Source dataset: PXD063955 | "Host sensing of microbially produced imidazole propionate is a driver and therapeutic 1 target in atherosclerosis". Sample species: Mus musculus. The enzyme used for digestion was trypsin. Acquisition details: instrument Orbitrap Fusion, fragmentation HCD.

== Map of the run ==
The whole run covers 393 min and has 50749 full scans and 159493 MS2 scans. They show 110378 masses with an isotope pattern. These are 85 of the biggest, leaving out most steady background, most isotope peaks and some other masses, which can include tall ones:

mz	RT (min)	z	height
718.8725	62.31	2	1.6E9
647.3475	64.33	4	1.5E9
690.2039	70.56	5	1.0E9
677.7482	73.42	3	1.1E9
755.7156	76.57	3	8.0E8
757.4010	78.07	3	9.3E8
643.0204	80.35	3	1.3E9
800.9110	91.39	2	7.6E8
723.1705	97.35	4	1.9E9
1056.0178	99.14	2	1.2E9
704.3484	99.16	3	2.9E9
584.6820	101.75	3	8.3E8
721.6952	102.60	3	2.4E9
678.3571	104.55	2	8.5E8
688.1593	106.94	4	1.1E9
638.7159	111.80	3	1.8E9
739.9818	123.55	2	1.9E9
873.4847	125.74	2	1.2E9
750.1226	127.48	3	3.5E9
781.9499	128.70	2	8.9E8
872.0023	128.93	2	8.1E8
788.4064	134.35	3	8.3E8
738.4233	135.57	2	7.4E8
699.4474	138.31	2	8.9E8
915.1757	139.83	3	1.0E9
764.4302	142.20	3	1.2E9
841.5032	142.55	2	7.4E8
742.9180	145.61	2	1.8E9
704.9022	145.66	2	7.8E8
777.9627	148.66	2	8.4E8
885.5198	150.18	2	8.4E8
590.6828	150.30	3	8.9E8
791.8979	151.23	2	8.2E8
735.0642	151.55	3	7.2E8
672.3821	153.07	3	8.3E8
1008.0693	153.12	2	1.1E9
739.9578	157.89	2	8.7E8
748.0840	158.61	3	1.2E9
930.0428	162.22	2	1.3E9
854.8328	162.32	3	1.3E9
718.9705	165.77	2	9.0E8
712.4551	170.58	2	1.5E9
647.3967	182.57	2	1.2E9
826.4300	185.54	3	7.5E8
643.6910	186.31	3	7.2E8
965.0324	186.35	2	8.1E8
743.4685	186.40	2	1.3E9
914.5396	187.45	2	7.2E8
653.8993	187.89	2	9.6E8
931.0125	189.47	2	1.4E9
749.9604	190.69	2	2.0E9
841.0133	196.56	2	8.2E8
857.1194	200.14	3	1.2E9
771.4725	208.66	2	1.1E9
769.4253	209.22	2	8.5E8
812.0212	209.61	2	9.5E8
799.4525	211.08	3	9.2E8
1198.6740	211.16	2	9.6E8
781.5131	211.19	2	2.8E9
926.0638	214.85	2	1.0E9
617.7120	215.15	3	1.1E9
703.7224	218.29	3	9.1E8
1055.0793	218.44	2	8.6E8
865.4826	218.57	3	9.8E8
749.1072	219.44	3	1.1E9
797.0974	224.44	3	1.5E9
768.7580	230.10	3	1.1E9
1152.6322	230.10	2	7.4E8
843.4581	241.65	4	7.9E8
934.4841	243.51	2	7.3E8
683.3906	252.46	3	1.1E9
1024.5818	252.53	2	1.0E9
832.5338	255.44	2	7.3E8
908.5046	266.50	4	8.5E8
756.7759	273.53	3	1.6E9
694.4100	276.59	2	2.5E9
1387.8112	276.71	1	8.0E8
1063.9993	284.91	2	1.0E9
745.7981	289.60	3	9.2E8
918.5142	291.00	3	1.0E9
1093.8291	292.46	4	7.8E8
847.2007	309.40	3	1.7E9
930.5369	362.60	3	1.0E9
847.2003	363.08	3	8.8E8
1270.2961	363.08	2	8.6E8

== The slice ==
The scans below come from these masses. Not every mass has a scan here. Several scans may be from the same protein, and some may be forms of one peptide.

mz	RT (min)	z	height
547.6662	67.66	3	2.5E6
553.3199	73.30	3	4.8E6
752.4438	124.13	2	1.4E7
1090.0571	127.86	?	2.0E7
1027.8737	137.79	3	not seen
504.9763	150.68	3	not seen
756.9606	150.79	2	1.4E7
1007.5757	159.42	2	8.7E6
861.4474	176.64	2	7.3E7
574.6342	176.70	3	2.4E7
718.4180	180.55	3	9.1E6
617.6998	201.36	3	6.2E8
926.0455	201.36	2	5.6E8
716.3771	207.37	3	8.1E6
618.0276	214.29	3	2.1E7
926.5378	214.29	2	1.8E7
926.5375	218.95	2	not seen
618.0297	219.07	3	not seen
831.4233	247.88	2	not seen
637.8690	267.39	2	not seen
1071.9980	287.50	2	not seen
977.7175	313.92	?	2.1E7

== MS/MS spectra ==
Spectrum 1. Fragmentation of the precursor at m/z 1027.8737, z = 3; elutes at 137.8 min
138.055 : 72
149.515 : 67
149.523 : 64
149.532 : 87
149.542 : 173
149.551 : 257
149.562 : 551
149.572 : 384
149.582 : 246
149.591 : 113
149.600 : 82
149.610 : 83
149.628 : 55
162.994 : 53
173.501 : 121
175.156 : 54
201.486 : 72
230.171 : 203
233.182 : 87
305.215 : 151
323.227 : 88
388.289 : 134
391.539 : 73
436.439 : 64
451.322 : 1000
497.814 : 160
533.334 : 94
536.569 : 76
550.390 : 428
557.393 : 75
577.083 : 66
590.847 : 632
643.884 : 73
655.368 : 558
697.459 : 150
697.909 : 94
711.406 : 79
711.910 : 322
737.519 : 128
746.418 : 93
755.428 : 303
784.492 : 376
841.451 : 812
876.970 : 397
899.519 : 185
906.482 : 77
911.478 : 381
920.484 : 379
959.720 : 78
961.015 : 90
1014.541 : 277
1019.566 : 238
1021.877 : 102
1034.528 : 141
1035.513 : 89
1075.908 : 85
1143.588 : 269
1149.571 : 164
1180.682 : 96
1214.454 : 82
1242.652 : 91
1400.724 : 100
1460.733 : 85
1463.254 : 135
Proposed peptide: [TMTpro]-K[TMTpro]QEADELSGDASVEDDSFVK[TMTpro]
Confidence: 99%
Peaks accounted for: 305.215 is tag ion, 451.322 is y1, 497.814 is b3(2+), 533.334 is b4(2+), 550.390 is y2, 590.847 is b5(2+), 655.368 is b6(2+), 697.459 is y3, 711.910 is b7(2+), 737.519 is b1, 746.418 is b8-H2O(2+), 755.428 is b8(2+), 784.492 is y4, 841.451 is b10(2+), 876.970 is b11(2+), 899.519 is y5, 911.478 is b12-H2O(2+), 920.484 is b12(2+), 961.015 is b13-H2O(2+), 1014.541 is y6, 1021.877 is precursor-H2O(3+), 1143.588 is y7, 1149.571 is b16(2+), 1180.682 is b5, 1242.652 is y8, 1400.724 is y10

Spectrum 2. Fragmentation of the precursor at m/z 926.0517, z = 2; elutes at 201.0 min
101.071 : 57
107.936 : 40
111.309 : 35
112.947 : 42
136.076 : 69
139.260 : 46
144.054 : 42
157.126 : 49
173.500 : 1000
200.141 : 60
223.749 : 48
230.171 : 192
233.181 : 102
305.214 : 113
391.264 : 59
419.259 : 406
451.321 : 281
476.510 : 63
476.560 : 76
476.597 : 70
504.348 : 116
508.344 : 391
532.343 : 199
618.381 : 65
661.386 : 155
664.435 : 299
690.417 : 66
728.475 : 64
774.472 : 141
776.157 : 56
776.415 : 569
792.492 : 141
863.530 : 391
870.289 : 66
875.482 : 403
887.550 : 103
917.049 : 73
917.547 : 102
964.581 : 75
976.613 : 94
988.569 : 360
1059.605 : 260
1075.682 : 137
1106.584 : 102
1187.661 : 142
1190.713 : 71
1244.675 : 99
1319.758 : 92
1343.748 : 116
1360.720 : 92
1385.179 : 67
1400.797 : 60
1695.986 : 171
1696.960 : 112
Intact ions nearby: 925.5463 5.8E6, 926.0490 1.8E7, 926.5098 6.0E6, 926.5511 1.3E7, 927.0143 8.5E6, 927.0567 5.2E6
Proposed peptide: [TMTpro]-NIEDVIAQGVGK[TMTpro]
Confidence: 90%
Peaks accounted for: 101.071 is Imm-Q, 305.214 is tag ion, 391.264 is a1, 419.259 is b1, 451.321 is y1, 504.348 is a2, 508.344 is y2, 532.343 is b2, 661.386 is b3, 664.435 is y4, 776.415 is b4, 792.492 is y5, 863.530 is y6, 875.482 is b5, 917.049 is precursor-H2O(2+), 917.547 is precursor-H2O(2+) M+1, 976.613 is y7, 988.569 is b6, 1059.605 is b7, 1075.682 is y8, 1187.661 is b8, 1190.713 is y9, 1244.675 is b9, 1319.758 is y10, 1343.748 is b10

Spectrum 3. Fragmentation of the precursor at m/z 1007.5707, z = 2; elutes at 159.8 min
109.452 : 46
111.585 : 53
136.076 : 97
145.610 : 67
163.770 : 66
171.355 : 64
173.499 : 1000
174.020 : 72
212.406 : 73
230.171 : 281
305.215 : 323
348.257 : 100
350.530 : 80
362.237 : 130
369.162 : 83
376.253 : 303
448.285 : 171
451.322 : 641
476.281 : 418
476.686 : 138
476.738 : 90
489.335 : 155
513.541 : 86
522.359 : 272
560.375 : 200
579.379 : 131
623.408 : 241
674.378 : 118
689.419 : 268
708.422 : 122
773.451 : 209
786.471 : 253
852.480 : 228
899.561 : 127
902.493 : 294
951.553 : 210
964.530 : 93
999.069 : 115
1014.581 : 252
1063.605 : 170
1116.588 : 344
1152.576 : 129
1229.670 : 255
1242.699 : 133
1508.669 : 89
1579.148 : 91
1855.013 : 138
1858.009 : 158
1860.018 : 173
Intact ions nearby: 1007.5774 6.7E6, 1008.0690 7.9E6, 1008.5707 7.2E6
Proposed peptide: [TMTpro]-ALAEYVVQQEGAK[TMTpro]
Confidence: 90%
Peaks accounted for: 136.076 is Imm-Y, 305.215 is tag ion, 348.257 is a1, 376.253 is b1, 451.322 is y1, 489.335 is b2, 522.359 is y2, 560.375 is b3, 579.379 is y3, 689.419 is b4, 708.422 is y4, 852.480 is b5, 951.553 is b6, 964.530 is y6, 999.069 is precursor-NH3(2+), 1063.605 is y7
Further peaks fit a co-eluting peptide: [TMTpro]-GNPTVEVDLYTAK[TMTpro] (2+), giving 476.281 is b2, 623.408 is y3, 674.378 is b4, 773.451 is b5, 786.471 is y4, 899.561 is y5, 902.493 is b6, 1014.581 is y6, 1116.588 is b8, 1229.670 is b9, 1242.699 is y8

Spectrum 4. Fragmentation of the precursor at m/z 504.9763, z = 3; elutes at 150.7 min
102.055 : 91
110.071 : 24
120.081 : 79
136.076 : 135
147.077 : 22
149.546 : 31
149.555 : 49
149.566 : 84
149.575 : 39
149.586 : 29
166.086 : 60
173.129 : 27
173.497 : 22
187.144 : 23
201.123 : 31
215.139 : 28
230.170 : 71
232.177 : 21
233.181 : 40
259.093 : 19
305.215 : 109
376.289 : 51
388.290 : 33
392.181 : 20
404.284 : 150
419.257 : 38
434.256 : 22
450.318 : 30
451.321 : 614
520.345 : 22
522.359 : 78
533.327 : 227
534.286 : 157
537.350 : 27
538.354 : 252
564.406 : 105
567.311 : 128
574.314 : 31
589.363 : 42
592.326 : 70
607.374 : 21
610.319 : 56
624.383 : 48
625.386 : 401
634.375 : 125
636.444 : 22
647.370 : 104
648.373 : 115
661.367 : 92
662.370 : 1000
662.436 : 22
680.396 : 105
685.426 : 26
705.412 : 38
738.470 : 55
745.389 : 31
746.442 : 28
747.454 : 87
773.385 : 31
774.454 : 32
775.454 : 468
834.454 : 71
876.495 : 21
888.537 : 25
Proposed peptide: [TMTpro]-VEEILSSK[TMTpro]
Confidence: 99%
Peaks accounted for: 102.055 is Imm-E, 173.129 is internal-LS-CO, 201.123 is internal-LS, 259.093 is internal-EE, 305.215 is tag ion, 376.289 is a1, 404.284 is b1, 451.321 is y1, 520.345 is y2-H2O, 533.327 is b2, 538.354 is y2, 607.374 is y3-H2O, 625.386 is y3, 634.375 is a3, 662.370 is b3, 738.470 is y4, 747.454 is a4, 775.454 is b4, 888.537 is b5

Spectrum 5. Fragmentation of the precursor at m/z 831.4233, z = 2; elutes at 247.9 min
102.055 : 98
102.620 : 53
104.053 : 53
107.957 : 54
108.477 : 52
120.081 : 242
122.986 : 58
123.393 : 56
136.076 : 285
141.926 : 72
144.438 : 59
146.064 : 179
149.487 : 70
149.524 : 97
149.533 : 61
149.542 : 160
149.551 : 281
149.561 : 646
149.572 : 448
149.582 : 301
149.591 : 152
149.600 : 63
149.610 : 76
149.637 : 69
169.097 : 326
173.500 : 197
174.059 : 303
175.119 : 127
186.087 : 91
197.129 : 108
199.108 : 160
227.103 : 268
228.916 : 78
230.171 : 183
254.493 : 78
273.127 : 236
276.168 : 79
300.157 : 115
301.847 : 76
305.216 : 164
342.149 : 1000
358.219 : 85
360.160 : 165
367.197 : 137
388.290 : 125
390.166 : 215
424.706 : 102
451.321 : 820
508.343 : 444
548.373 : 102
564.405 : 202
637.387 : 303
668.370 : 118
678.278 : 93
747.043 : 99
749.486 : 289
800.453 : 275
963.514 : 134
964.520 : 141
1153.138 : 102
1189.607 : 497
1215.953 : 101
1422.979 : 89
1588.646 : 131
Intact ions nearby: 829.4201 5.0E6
Proposed peptide: [Acetyl]-MVSIPEYYEGK[TMTpro]
Confidence: 99%
Peaks accounted for: 102.055 is Imm-E, 104.053 is Imm-M, 136.076 is Imm-Y, 146.064 is a1, 174.059 is b1, 273.127 is b2, 305.216 is tag ion, 342.149 is b3-H2O, 360.160 is b3, 390.166 is internal-PEY, 451.321 is y1, 508.343 is y2, 637.387 is y3, 800.453 is y4, 963.514 is y5, 964.520 is y5 M+1, 1189.607 is y7

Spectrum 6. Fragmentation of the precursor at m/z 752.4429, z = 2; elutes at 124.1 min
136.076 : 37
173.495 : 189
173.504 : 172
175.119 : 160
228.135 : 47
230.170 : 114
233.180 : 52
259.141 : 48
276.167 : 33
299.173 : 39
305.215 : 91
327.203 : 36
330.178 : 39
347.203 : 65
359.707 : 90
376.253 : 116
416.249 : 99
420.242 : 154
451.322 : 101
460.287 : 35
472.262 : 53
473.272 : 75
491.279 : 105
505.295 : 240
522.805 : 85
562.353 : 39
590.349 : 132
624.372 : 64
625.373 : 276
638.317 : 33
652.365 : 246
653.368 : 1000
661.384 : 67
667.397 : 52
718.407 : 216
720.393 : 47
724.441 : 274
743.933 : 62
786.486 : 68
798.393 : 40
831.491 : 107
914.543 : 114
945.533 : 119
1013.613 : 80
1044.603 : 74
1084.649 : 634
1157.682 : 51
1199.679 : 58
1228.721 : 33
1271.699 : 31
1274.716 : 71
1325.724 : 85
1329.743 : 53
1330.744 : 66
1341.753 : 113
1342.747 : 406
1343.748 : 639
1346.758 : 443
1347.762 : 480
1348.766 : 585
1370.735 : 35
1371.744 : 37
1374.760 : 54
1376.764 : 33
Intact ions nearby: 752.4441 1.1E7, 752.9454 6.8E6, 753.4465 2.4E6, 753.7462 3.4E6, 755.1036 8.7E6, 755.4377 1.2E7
Proposed peptide: [TMTpro]-DAVQLNVIATR
Confidence: 99%
Peaks accounted for: 175.119 is y1, 259.141 is y2-NH3, 276.167 is y2, 299.173 is internal-AVQ, 305.215 is tag ion, 327.203 is internal-LNV, 330.178 is y3-NH3, 347.203 is y3, 420.242 is b1, 460.287 is y4, 473.272 is b2-H2O, 491.279 is b2, 562.353 is a3, 590.349 is b3, 718.407 is b4, 743.933 is precursor-NH3(2+), 786.486 is y7, 831.491 is b5, 914.543 is y8, 945.533 is b6, 1013.613 is y9, 1044.603 is b7, 1084.649 is y10, 1157.682 is b8, 1228.721 is b9

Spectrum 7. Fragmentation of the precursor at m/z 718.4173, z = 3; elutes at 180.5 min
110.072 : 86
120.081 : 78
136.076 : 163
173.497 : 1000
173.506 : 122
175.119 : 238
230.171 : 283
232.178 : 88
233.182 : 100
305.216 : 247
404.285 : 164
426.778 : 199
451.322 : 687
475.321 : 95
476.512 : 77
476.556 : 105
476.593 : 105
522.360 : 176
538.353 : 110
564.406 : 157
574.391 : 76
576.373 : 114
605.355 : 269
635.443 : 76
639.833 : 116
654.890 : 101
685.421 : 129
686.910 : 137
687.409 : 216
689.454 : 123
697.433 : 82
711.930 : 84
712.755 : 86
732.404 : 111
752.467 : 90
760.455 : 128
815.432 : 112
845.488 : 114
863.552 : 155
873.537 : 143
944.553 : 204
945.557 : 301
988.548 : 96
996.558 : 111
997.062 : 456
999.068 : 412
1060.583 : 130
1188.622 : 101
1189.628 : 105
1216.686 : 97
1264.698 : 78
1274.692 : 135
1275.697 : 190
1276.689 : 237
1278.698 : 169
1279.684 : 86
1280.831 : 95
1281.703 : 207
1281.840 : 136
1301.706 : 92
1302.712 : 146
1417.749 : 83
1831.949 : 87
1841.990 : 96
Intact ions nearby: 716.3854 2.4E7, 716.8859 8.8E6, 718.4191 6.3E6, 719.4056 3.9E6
Proposed peptide: [TMTpro]-K[TMTpro]DIEDVLSGIQTAR
Confidence: 90%
Peaks accounted for: 175.119 is y1, 305.216 is tag ion, 426.778 is b2(2+), 605.355 is b5(2+), 654.890 is b6(2+), 732.404 is y7, 845.488 is y8, 944.553 is y9, 945.557 is b12-H2O(2+), 1188.622 is y11, 1189.628 is y11 M+1, 1301.706 is y12, 1302.712 is y12 M+1

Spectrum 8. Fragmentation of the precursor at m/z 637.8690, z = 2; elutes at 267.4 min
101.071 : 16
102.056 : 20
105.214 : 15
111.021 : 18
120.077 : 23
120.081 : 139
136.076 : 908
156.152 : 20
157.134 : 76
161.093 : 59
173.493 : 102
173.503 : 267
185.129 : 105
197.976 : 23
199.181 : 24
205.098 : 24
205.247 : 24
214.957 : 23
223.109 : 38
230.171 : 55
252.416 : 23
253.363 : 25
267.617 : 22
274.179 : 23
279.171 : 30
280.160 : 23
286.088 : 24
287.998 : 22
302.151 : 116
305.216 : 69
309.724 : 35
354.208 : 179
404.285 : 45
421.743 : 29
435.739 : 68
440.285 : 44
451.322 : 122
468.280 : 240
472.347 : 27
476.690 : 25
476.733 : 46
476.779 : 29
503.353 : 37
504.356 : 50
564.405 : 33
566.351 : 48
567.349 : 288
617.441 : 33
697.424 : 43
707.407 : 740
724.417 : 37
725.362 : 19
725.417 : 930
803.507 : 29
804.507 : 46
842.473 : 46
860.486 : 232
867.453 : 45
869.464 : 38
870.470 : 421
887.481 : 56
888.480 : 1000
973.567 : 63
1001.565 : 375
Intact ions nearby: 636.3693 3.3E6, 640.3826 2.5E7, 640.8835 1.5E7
Proposed peptide: [TMTpro]-YVASYLLAA
Confidence: 99%
Peaks accounted for: 136.076 is Imm-Y, 157.134 is internal-LA-CO, 161.093 is y2, 185.129 is internal-LA, 274.179 is y3, 305.216 is tag ion, 440.285 is a1, 468.280 is b1, 567.349 is b2, 697.424 is a4, 707.407 is b4-H2O, 725.417 is b4, 860.486 is a5, 870.470 is b5-H2O, 888.480 is b5, 973.567 is a6, 1001.565 is b6

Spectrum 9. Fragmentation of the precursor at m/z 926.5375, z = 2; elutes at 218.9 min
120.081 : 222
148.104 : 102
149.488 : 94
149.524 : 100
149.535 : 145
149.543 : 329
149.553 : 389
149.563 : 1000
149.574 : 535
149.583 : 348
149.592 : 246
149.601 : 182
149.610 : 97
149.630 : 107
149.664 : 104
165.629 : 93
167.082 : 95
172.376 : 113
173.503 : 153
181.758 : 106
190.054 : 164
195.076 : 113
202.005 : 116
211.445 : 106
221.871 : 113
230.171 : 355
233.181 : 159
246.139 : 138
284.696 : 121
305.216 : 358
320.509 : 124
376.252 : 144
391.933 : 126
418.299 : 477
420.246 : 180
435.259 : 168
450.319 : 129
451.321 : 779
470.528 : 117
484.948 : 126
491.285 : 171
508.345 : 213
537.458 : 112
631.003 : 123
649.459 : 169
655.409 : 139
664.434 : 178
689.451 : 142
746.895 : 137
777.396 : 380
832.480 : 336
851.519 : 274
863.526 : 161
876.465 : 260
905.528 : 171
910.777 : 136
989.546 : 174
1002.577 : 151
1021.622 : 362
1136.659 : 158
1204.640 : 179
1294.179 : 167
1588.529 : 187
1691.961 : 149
Relative to scan 2, the neutral mass is about 0.97 Da heavier. Recurring here: scan 2's y1, y2, y4 and y6. Shifted by that mass: scan 2's b4 to 777.396, b5 to 876.465, b6 to 989.546.
Proposed peptide: [TMTpro]-N[Deamidated]IEDVIAQGVGK[TMTpro]
Confidence: 99%
Peaks accounted for: 305.216 is tag ion, 420.246 is b1, 451.321 is y1, 508.345 is y2, 664.434 is y4, 777.396 is b4, 863.526 is y6, 876.465 is b5, 989.546 is b6

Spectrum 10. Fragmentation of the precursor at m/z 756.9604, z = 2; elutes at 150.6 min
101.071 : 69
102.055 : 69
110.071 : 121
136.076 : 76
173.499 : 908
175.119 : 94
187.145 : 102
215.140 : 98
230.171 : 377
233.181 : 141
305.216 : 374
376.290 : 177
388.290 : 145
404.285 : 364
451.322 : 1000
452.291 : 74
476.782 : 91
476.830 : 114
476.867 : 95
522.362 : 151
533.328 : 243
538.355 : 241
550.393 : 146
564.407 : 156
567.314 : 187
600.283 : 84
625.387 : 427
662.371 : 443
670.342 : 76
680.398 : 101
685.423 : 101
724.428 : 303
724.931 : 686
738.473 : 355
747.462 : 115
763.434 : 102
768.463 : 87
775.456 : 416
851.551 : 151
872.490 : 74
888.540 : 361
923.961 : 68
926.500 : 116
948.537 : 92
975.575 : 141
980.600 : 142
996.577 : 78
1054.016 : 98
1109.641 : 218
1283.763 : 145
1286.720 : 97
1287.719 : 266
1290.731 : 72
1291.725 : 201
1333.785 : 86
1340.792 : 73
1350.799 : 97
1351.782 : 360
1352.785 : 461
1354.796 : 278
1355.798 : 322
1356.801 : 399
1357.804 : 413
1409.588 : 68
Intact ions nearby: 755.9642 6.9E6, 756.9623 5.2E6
Same neutral mass as scan 4, at another charge and at about the same time. The peaks in common include scan 4's b2, b3, b4, b5, y1, y2, y3 and y4.
Proposed peptide: [TMTpro]-VEEILSSK[TMTpro]
Confidence: 99%
Peaks accounted for: 102.055 is Imm-E, 305.216 is tag ion, 376.290 is a1, 404.285 is b1, 451.322 is y1, 533.328 is b2, 538.355 is y2, 625.387 is y3, 662.371 is b3, 738.473 is y4, 747.462 is a4, 775.456 is b4, 851.551 is y5, 888.540 is b5, 975.575 is b6, 980.600 is y6, 1109.641 is y7

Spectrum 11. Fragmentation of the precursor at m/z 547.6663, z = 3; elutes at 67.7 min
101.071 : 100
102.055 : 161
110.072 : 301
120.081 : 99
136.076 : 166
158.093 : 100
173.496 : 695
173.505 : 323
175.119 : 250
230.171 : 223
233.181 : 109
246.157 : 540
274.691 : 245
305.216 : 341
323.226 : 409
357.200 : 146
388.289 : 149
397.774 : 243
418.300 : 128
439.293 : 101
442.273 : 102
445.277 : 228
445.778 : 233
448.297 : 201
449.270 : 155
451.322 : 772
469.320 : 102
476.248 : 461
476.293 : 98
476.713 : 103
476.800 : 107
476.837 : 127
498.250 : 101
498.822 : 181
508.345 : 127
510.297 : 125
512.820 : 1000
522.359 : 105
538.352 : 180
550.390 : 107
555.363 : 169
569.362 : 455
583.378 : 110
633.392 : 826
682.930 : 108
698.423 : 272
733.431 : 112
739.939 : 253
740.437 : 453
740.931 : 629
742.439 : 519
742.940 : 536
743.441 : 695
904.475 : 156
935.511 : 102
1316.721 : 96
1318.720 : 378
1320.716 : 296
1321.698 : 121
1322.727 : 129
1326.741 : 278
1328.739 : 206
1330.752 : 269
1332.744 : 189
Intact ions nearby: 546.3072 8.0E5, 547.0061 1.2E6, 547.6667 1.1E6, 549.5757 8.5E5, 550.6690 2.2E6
Proposed peptide: [TMTpro]-K[TMTpro]LSLDTEAR
Confidence: 90%
Peaks accounted for: 102.055 is Imm-E, 158.093 is y1-NH3, 175.119 is y1, 246.157 is y2, 305.216 is tag ion, 469.320 is b3(2+), 476.248 is y4, 583.378 is b5(2+), 698.423 is b7(2+), 904.475 is y8

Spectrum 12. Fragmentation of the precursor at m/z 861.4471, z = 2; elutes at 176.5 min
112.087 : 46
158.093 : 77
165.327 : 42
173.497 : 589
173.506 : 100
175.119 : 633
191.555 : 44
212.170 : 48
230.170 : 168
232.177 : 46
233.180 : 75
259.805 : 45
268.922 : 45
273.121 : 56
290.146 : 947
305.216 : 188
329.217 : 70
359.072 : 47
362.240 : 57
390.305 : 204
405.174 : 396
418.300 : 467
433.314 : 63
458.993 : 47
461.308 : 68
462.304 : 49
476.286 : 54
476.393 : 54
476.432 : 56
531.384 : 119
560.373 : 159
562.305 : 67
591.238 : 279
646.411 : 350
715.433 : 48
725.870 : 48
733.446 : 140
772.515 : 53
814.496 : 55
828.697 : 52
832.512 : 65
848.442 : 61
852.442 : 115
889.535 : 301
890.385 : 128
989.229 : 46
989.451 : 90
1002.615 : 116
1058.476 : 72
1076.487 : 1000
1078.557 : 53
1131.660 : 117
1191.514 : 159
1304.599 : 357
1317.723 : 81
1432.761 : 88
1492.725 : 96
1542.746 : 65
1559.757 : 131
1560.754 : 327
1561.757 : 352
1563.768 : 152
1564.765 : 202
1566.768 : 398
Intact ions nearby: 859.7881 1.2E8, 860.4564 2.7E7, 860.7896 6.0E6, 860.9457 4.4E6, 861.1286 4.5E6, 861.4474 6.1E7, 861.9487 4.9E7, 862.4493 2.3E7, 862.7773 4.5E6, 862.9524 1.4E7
Proposed peptide: [TMTpro]-ILDSVGIEADDDR
Confidence: 99%
Peaks accounted for: 112.087 is Imm-R-NH3, 158.093 is y1-NH3, 175.119 is y1, 273.121 is y2-NH3, 290.146 is y2, 305.216 is tag ion, 390.305 is a1, 405.174 is y3, 418.300 is b1, 531.384 is b2, 591.238 is y5, 646.411 is b3, 715.433 is b4-H2O, 733.446 is b4, 814.496 is b5-H2O, 832.512 is b5, 852.442 is precursor-H2O(2+), 889.535 is b6, 890.385 is y8, 989.451 is y9, 1002.615 is b7, 1058.476 is y10-H2O, 1076.487 is y10, 1131.660 is b8, 1191.514 is y11, 1304.599 is y12, 1317.723 is b10, 1432.761 is b11

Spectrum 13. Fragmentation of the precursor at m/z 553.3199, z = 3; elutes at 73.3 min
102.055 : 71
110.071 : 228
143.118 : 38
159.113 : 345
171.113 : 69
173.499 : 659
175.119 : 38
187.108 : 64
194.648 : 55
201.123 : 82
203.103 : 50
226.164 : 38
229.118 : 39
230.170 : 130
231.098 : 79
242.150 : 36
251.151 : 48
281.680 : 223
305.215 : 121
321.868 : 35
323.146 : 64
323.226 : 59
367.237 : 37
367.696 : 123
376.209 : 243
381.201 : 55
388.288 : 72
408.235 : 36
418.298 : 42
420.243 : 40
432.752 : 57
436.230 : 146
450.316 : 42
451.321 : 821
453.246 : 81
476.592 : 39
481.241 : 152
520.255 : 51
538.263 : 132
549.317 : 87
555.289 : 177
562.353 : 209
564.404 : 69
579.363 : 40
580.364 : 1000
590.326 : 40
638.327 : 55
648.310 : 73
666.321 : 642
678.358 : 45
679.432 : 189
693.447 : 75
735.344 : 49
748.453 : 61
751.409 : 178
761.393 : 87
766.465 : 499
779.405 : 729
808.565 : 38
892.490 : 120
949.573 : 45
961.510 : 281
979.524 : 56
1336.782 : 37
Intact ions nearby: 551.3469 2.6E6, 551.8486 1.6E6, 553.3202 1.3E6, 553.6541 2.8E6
Proposed peptide: TELHGQLISVEK[TMTpro]
Confidence: 99%
Peaks accounted for: 102.055 is Imm-E, 110.071 is Imm-H, 159.113 is internal-SV-CO, 187.108 is internal-SV, 201.123 is internal-IS, 203.103 is a2, 226.164 is y1(2+), 229.118 is internal-VE, 231.098 is b2, 242.150 is internal-QL, 251.151 is internal-LH, 281.680 is y2-H2O(2+), 305.215 is tag ion, 323.146 is internal-HGQ, 381.201 is b7-H2O(2+), 436.230 is internal-LHGQ, 451.321 is y1, 453.246 is a4, 481.241 is b4, 520.255 is b5-H2O, 538.263 is b5, 562.353 is y2-H2O, 580.364 is y2, 638.327 is a6, 648.310 is b6-H2O, 666.321 is b6, 679.432 is y3, 748.453 is y4-H2O, 751.409 is a7, 761.393 is b7-H2O, 766.465 is y4, 779.405 is b7, 892.490 is b8, 961.510 is b9-H2O, 979.524 is b9

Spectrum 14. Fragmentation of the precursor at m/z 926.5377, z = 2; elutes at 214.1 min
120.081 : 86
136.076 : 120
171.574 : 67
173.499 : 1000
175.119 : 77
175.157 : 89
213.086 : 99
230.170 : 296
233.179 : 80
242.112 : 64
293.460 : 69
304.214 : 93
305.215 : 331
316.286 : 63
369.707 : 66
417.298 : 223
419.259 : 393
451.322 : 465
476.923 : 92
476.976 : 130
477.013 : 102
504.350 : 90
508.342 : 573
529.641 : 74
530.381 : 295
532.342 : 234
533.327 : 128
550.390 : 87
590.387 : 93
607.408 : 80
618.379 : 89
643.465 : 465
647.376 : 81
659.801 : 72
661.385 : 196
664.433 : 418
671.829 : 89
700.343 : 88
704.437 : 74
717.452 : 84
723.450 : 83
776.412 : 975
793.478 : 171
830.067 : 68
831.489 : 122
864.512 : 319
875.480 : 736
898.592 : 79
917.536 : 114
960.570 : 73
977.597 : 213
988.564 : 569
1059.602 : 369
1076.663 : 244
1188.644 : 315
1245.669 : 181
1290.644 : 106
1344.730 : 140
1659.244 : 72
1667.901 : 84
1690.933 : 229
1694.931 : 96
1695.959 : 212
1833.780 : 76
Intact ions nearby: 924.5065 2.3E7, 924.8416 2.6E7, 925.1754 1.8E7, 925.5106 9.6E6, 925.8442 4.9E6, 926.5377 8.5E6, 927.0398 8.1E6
Same precursor as scan 9, but 5 min earlier. A modification may sit on another residue here, which would move the fragments between the two sites. The peaks in common include that scan's y1, y2 and y4.
Proposed peptide: [TMTpro]-NIEDVIAQ[Deamidated]GVGK[TMTpro]
Confidence: 99%
Peaks accounted for: 305.215 is tag ion, 419.259 is b1, 451.322 is y1, 504.350 is a2, 508.342 is y2, 532.342 is b2, 590.387 is y3-NH3, 607.408 is y3, 661.385 is b3, 664.433 is y4, 776.412 is b4, 793.478 is y5, 864.512 is y6, 875.480 is b5, 917.536 is precursor-H2O(2+), 960.570 is y7-NH3, 977.597 is y7, 988.564 is b6, 1059.602 is b7, 1076.663 is y8, 1188.644 is b8, 1245.669 is b9, 1344.730 is b10

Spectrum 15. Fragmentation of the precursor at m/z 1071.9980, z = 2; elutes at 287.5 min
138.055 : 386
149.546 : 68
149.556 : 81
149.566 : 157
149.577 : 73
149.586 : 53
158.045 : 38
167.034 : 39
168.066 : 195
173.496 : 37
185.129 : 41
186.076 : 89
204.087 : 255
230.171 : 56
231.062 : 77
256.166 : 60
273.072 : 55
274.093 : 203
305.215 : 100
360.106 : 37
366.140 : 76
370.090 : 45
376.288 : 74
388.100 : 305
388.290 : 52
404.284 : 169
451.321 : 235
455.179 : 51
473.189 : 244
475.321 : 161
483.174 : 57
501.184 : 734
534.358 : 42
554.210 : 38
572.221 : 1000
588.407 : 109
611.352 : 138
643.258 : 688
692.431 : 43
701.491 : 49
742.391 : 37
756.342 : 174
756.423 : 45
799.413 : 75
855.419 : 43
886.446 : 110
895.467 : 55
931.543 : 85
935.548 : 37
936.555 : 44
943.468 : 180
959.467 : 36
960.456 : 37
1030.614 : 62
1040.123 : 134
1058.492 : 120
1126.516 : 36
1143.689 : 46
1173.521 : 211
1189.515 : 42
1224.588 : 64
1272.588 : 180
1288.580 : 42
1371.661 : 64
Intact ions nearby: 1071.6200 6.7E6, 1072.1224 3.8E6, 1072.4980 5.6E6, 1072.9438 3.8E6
Proposed peptide: unknown

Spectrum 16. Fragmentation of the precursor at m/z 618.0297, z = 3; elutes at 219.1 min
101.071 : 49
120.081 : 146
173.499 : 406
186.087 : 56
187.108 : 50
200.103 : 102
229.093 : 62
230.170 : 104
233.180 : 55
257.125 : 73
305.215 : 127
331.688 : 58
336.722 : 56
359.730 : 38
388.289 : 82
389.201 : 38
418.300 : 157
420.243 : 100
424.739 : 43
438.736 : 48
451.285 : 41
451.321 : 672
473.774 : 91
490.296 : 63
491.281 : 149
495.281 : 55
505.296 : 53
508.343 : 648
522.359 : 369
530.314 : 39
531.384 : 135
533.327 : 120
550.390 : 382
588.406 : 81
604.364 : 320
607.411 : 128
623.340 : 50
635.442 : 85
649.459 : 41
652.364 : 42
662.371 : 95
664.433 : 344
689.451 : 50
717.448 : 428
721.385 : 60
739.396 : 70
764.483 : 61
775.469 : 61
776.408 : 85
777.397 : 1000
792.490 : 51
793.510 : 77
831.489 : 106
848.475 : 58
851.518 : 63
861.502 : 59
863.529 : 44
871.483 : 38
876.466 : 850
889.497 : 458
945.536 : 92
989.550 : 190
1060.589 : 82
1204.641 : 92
Same neutral mass as scan 14, in a different charge state, but 5 min later. A modification may sit on another residue here, which would move the fragments between the two sites. Recurring here: that scan's y1, y2, y3 and y4.
Proposed peptide: [TMTpro]-N[Deamidated]IEDVIAQGVGK[TMTpro]
Confidence: 99%
Peaks accounted for: 101.071 is Imm-Q, 186.087 is internal-QG, 200.103 is internal-AQ, 257.125 is internal-AQG, 305.215 is tag ion, 420.243 is b1, 451.321 is y1, 508.343 is y2, 533.327 is b2, 607.411 is y3, 662.371 is b3, 664.433 is y4, 775.469 is y5-NH3, 777.397 is b4, 792.490 is y5, 848.475 is a5, 863.529 is y6, 876.466 is b5, 989.550 is b6, 1060.589 is b7

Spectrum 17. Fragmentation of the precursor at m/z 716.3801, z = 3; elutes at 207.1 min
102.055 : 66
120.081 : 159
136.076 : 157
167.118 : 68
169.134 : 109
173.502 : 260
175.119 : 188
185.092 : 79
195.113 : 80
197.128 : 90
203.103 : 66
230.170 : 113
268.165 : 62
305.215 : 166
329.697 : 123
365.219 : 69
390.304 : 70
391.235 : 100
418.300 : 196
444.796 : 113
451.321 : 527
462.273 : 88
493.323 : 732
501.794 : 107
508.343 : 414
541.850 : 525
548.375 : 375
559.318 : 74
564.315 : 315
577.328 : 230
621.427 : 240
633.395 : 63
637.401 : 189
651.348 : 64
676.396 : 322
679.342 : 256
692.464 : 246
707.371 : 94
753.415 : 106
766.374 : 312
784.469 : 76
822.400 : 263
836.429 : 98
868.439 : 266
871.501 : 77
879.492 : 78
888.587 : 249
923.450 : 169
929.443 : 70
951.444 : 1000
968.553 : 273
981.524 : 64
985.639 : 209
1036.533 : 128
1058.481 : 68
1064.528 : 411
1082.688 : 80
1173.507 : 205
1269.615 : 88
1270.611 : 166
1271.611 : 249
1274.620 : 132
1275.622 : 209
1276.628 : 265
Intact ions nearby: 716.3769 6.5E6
Proposed peptide: [TMTpro]-GMSADYEDVLDVPK[TMTpro]
Confidence: 90%
Peaks accounted for: 102.055 is Imm-E, 136.076 is Imm-Y, 305.215 is tag ion, 451.321 is y1, 548.375 is y2, 651.348 is b4, 766.374 is b5, 929.443 is b6, 1058.481 is b7, 1173.507 is b8
Further peaks fit a co-eluting peptide: [TMTpro]-IC[Carbamidomethyl]EDEIPPPVALGK[TMTpro] (3+), giving 508.343 is y2, 621.427 is y3, 692.464 is y4, 707.371 is b3, 822.400 is b4, 888.587 is y6, 951.444 is b5, 985.639 is y7, 1064.528 is b6, 1082.688 is y8

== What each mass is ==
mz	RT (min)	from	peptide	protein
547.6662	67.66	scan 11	[TMTpro]-K[TMTpro]LSLDTEAR	Sltm
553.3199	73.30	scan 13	TELHGQLISVEK[TMTpro]	Sltm
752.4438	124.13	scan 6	[TMTpro]-DAVQLNVIATR	Far1
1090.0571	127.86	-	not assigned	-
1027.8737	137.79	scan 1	[TMTpro]-K[TMTpro]QEADELSGDASVEDDSFVK[TMTpro]	Sltm
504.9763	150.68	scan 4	[TMTpro]-VEEILSSK[TMTpro]	Far1
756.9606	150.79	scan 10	[TMTpro]-VEEILSSK[TMTpro]	Far1
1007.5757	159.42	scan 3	[TMTpro]-ALAEYVVQQEGAK[TMTpro]	Far1
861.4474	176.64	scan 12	[TMTpro]-ILDSVGIEADDDR	Rplp2
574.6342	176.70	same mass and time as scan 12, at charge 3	[TMTpro]-ILDSVGIEADDDR	Rplp2
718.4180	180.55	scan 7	[TMTpro]-K[TMTpro]DIEDVLSGIQTAR	Micu2
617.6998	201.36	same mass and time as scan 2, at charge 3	[TMTpro]-NIEDVIAQGVGK[TMTpro]	Rplp2
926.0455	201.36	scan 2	[TMTpro]-NIEDVIAQGVGK[TMTpro]	Rplp2
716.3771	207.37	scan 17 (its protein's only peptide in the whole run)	[TMTpro]-GMSADYEDVLDVPK[TMTpro]	Zcchc9 (rests on one peptide)
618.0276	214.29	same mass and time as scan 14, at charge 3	[TMTpro]-NIEDVIAQ[Deamidated]GVGK[TMTpro]	Rplp2
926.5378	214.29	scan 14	[TMTpro]-NIEDVIAQ[Deamidated]GVGK[TMTpro]	Rplp2
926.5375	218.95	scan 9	[TMTpro]-N[Deamidated]IEDVIAQGVGK[TMTpro]	Rplp2
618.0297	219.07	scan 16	[TMTpro]-N[Deamidated]IEDVIAQGVGK[TMTpro]	Rplp2
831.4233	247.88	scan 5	[Acetyl]-MVSIPEYYEGK[TMTpro]	Far1
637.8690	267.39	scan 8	[TMTpro]-YVASYLLAA	Rplp2
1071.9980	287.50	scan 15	not assigned	-
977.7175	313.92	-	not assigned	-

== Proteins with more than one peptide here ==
- Scans 1, 11 and 13: 3 peptides of SAFB-like transcription modulator (Sltm, Q8CH25). These scans cover residues 86-105, 448-459 and 745-753 of its 1031 residues.
- Scans 2, 8, 9, 12, 14 and 16: 3 peptides of Large ribosomal subunit protein P2 (Rplp2, P99027). These scans cover residues 3-11, 26-38 and 50-61 of its 115 residues.
- Scans 3, 4, 5, 6 and 10: 4 peptides of Fatty acyl-CoA reductase 1 (Far1, Q922J9). These scans cover residues 1-11, 56-63, 123-133 and 209-221 of its 515 residues.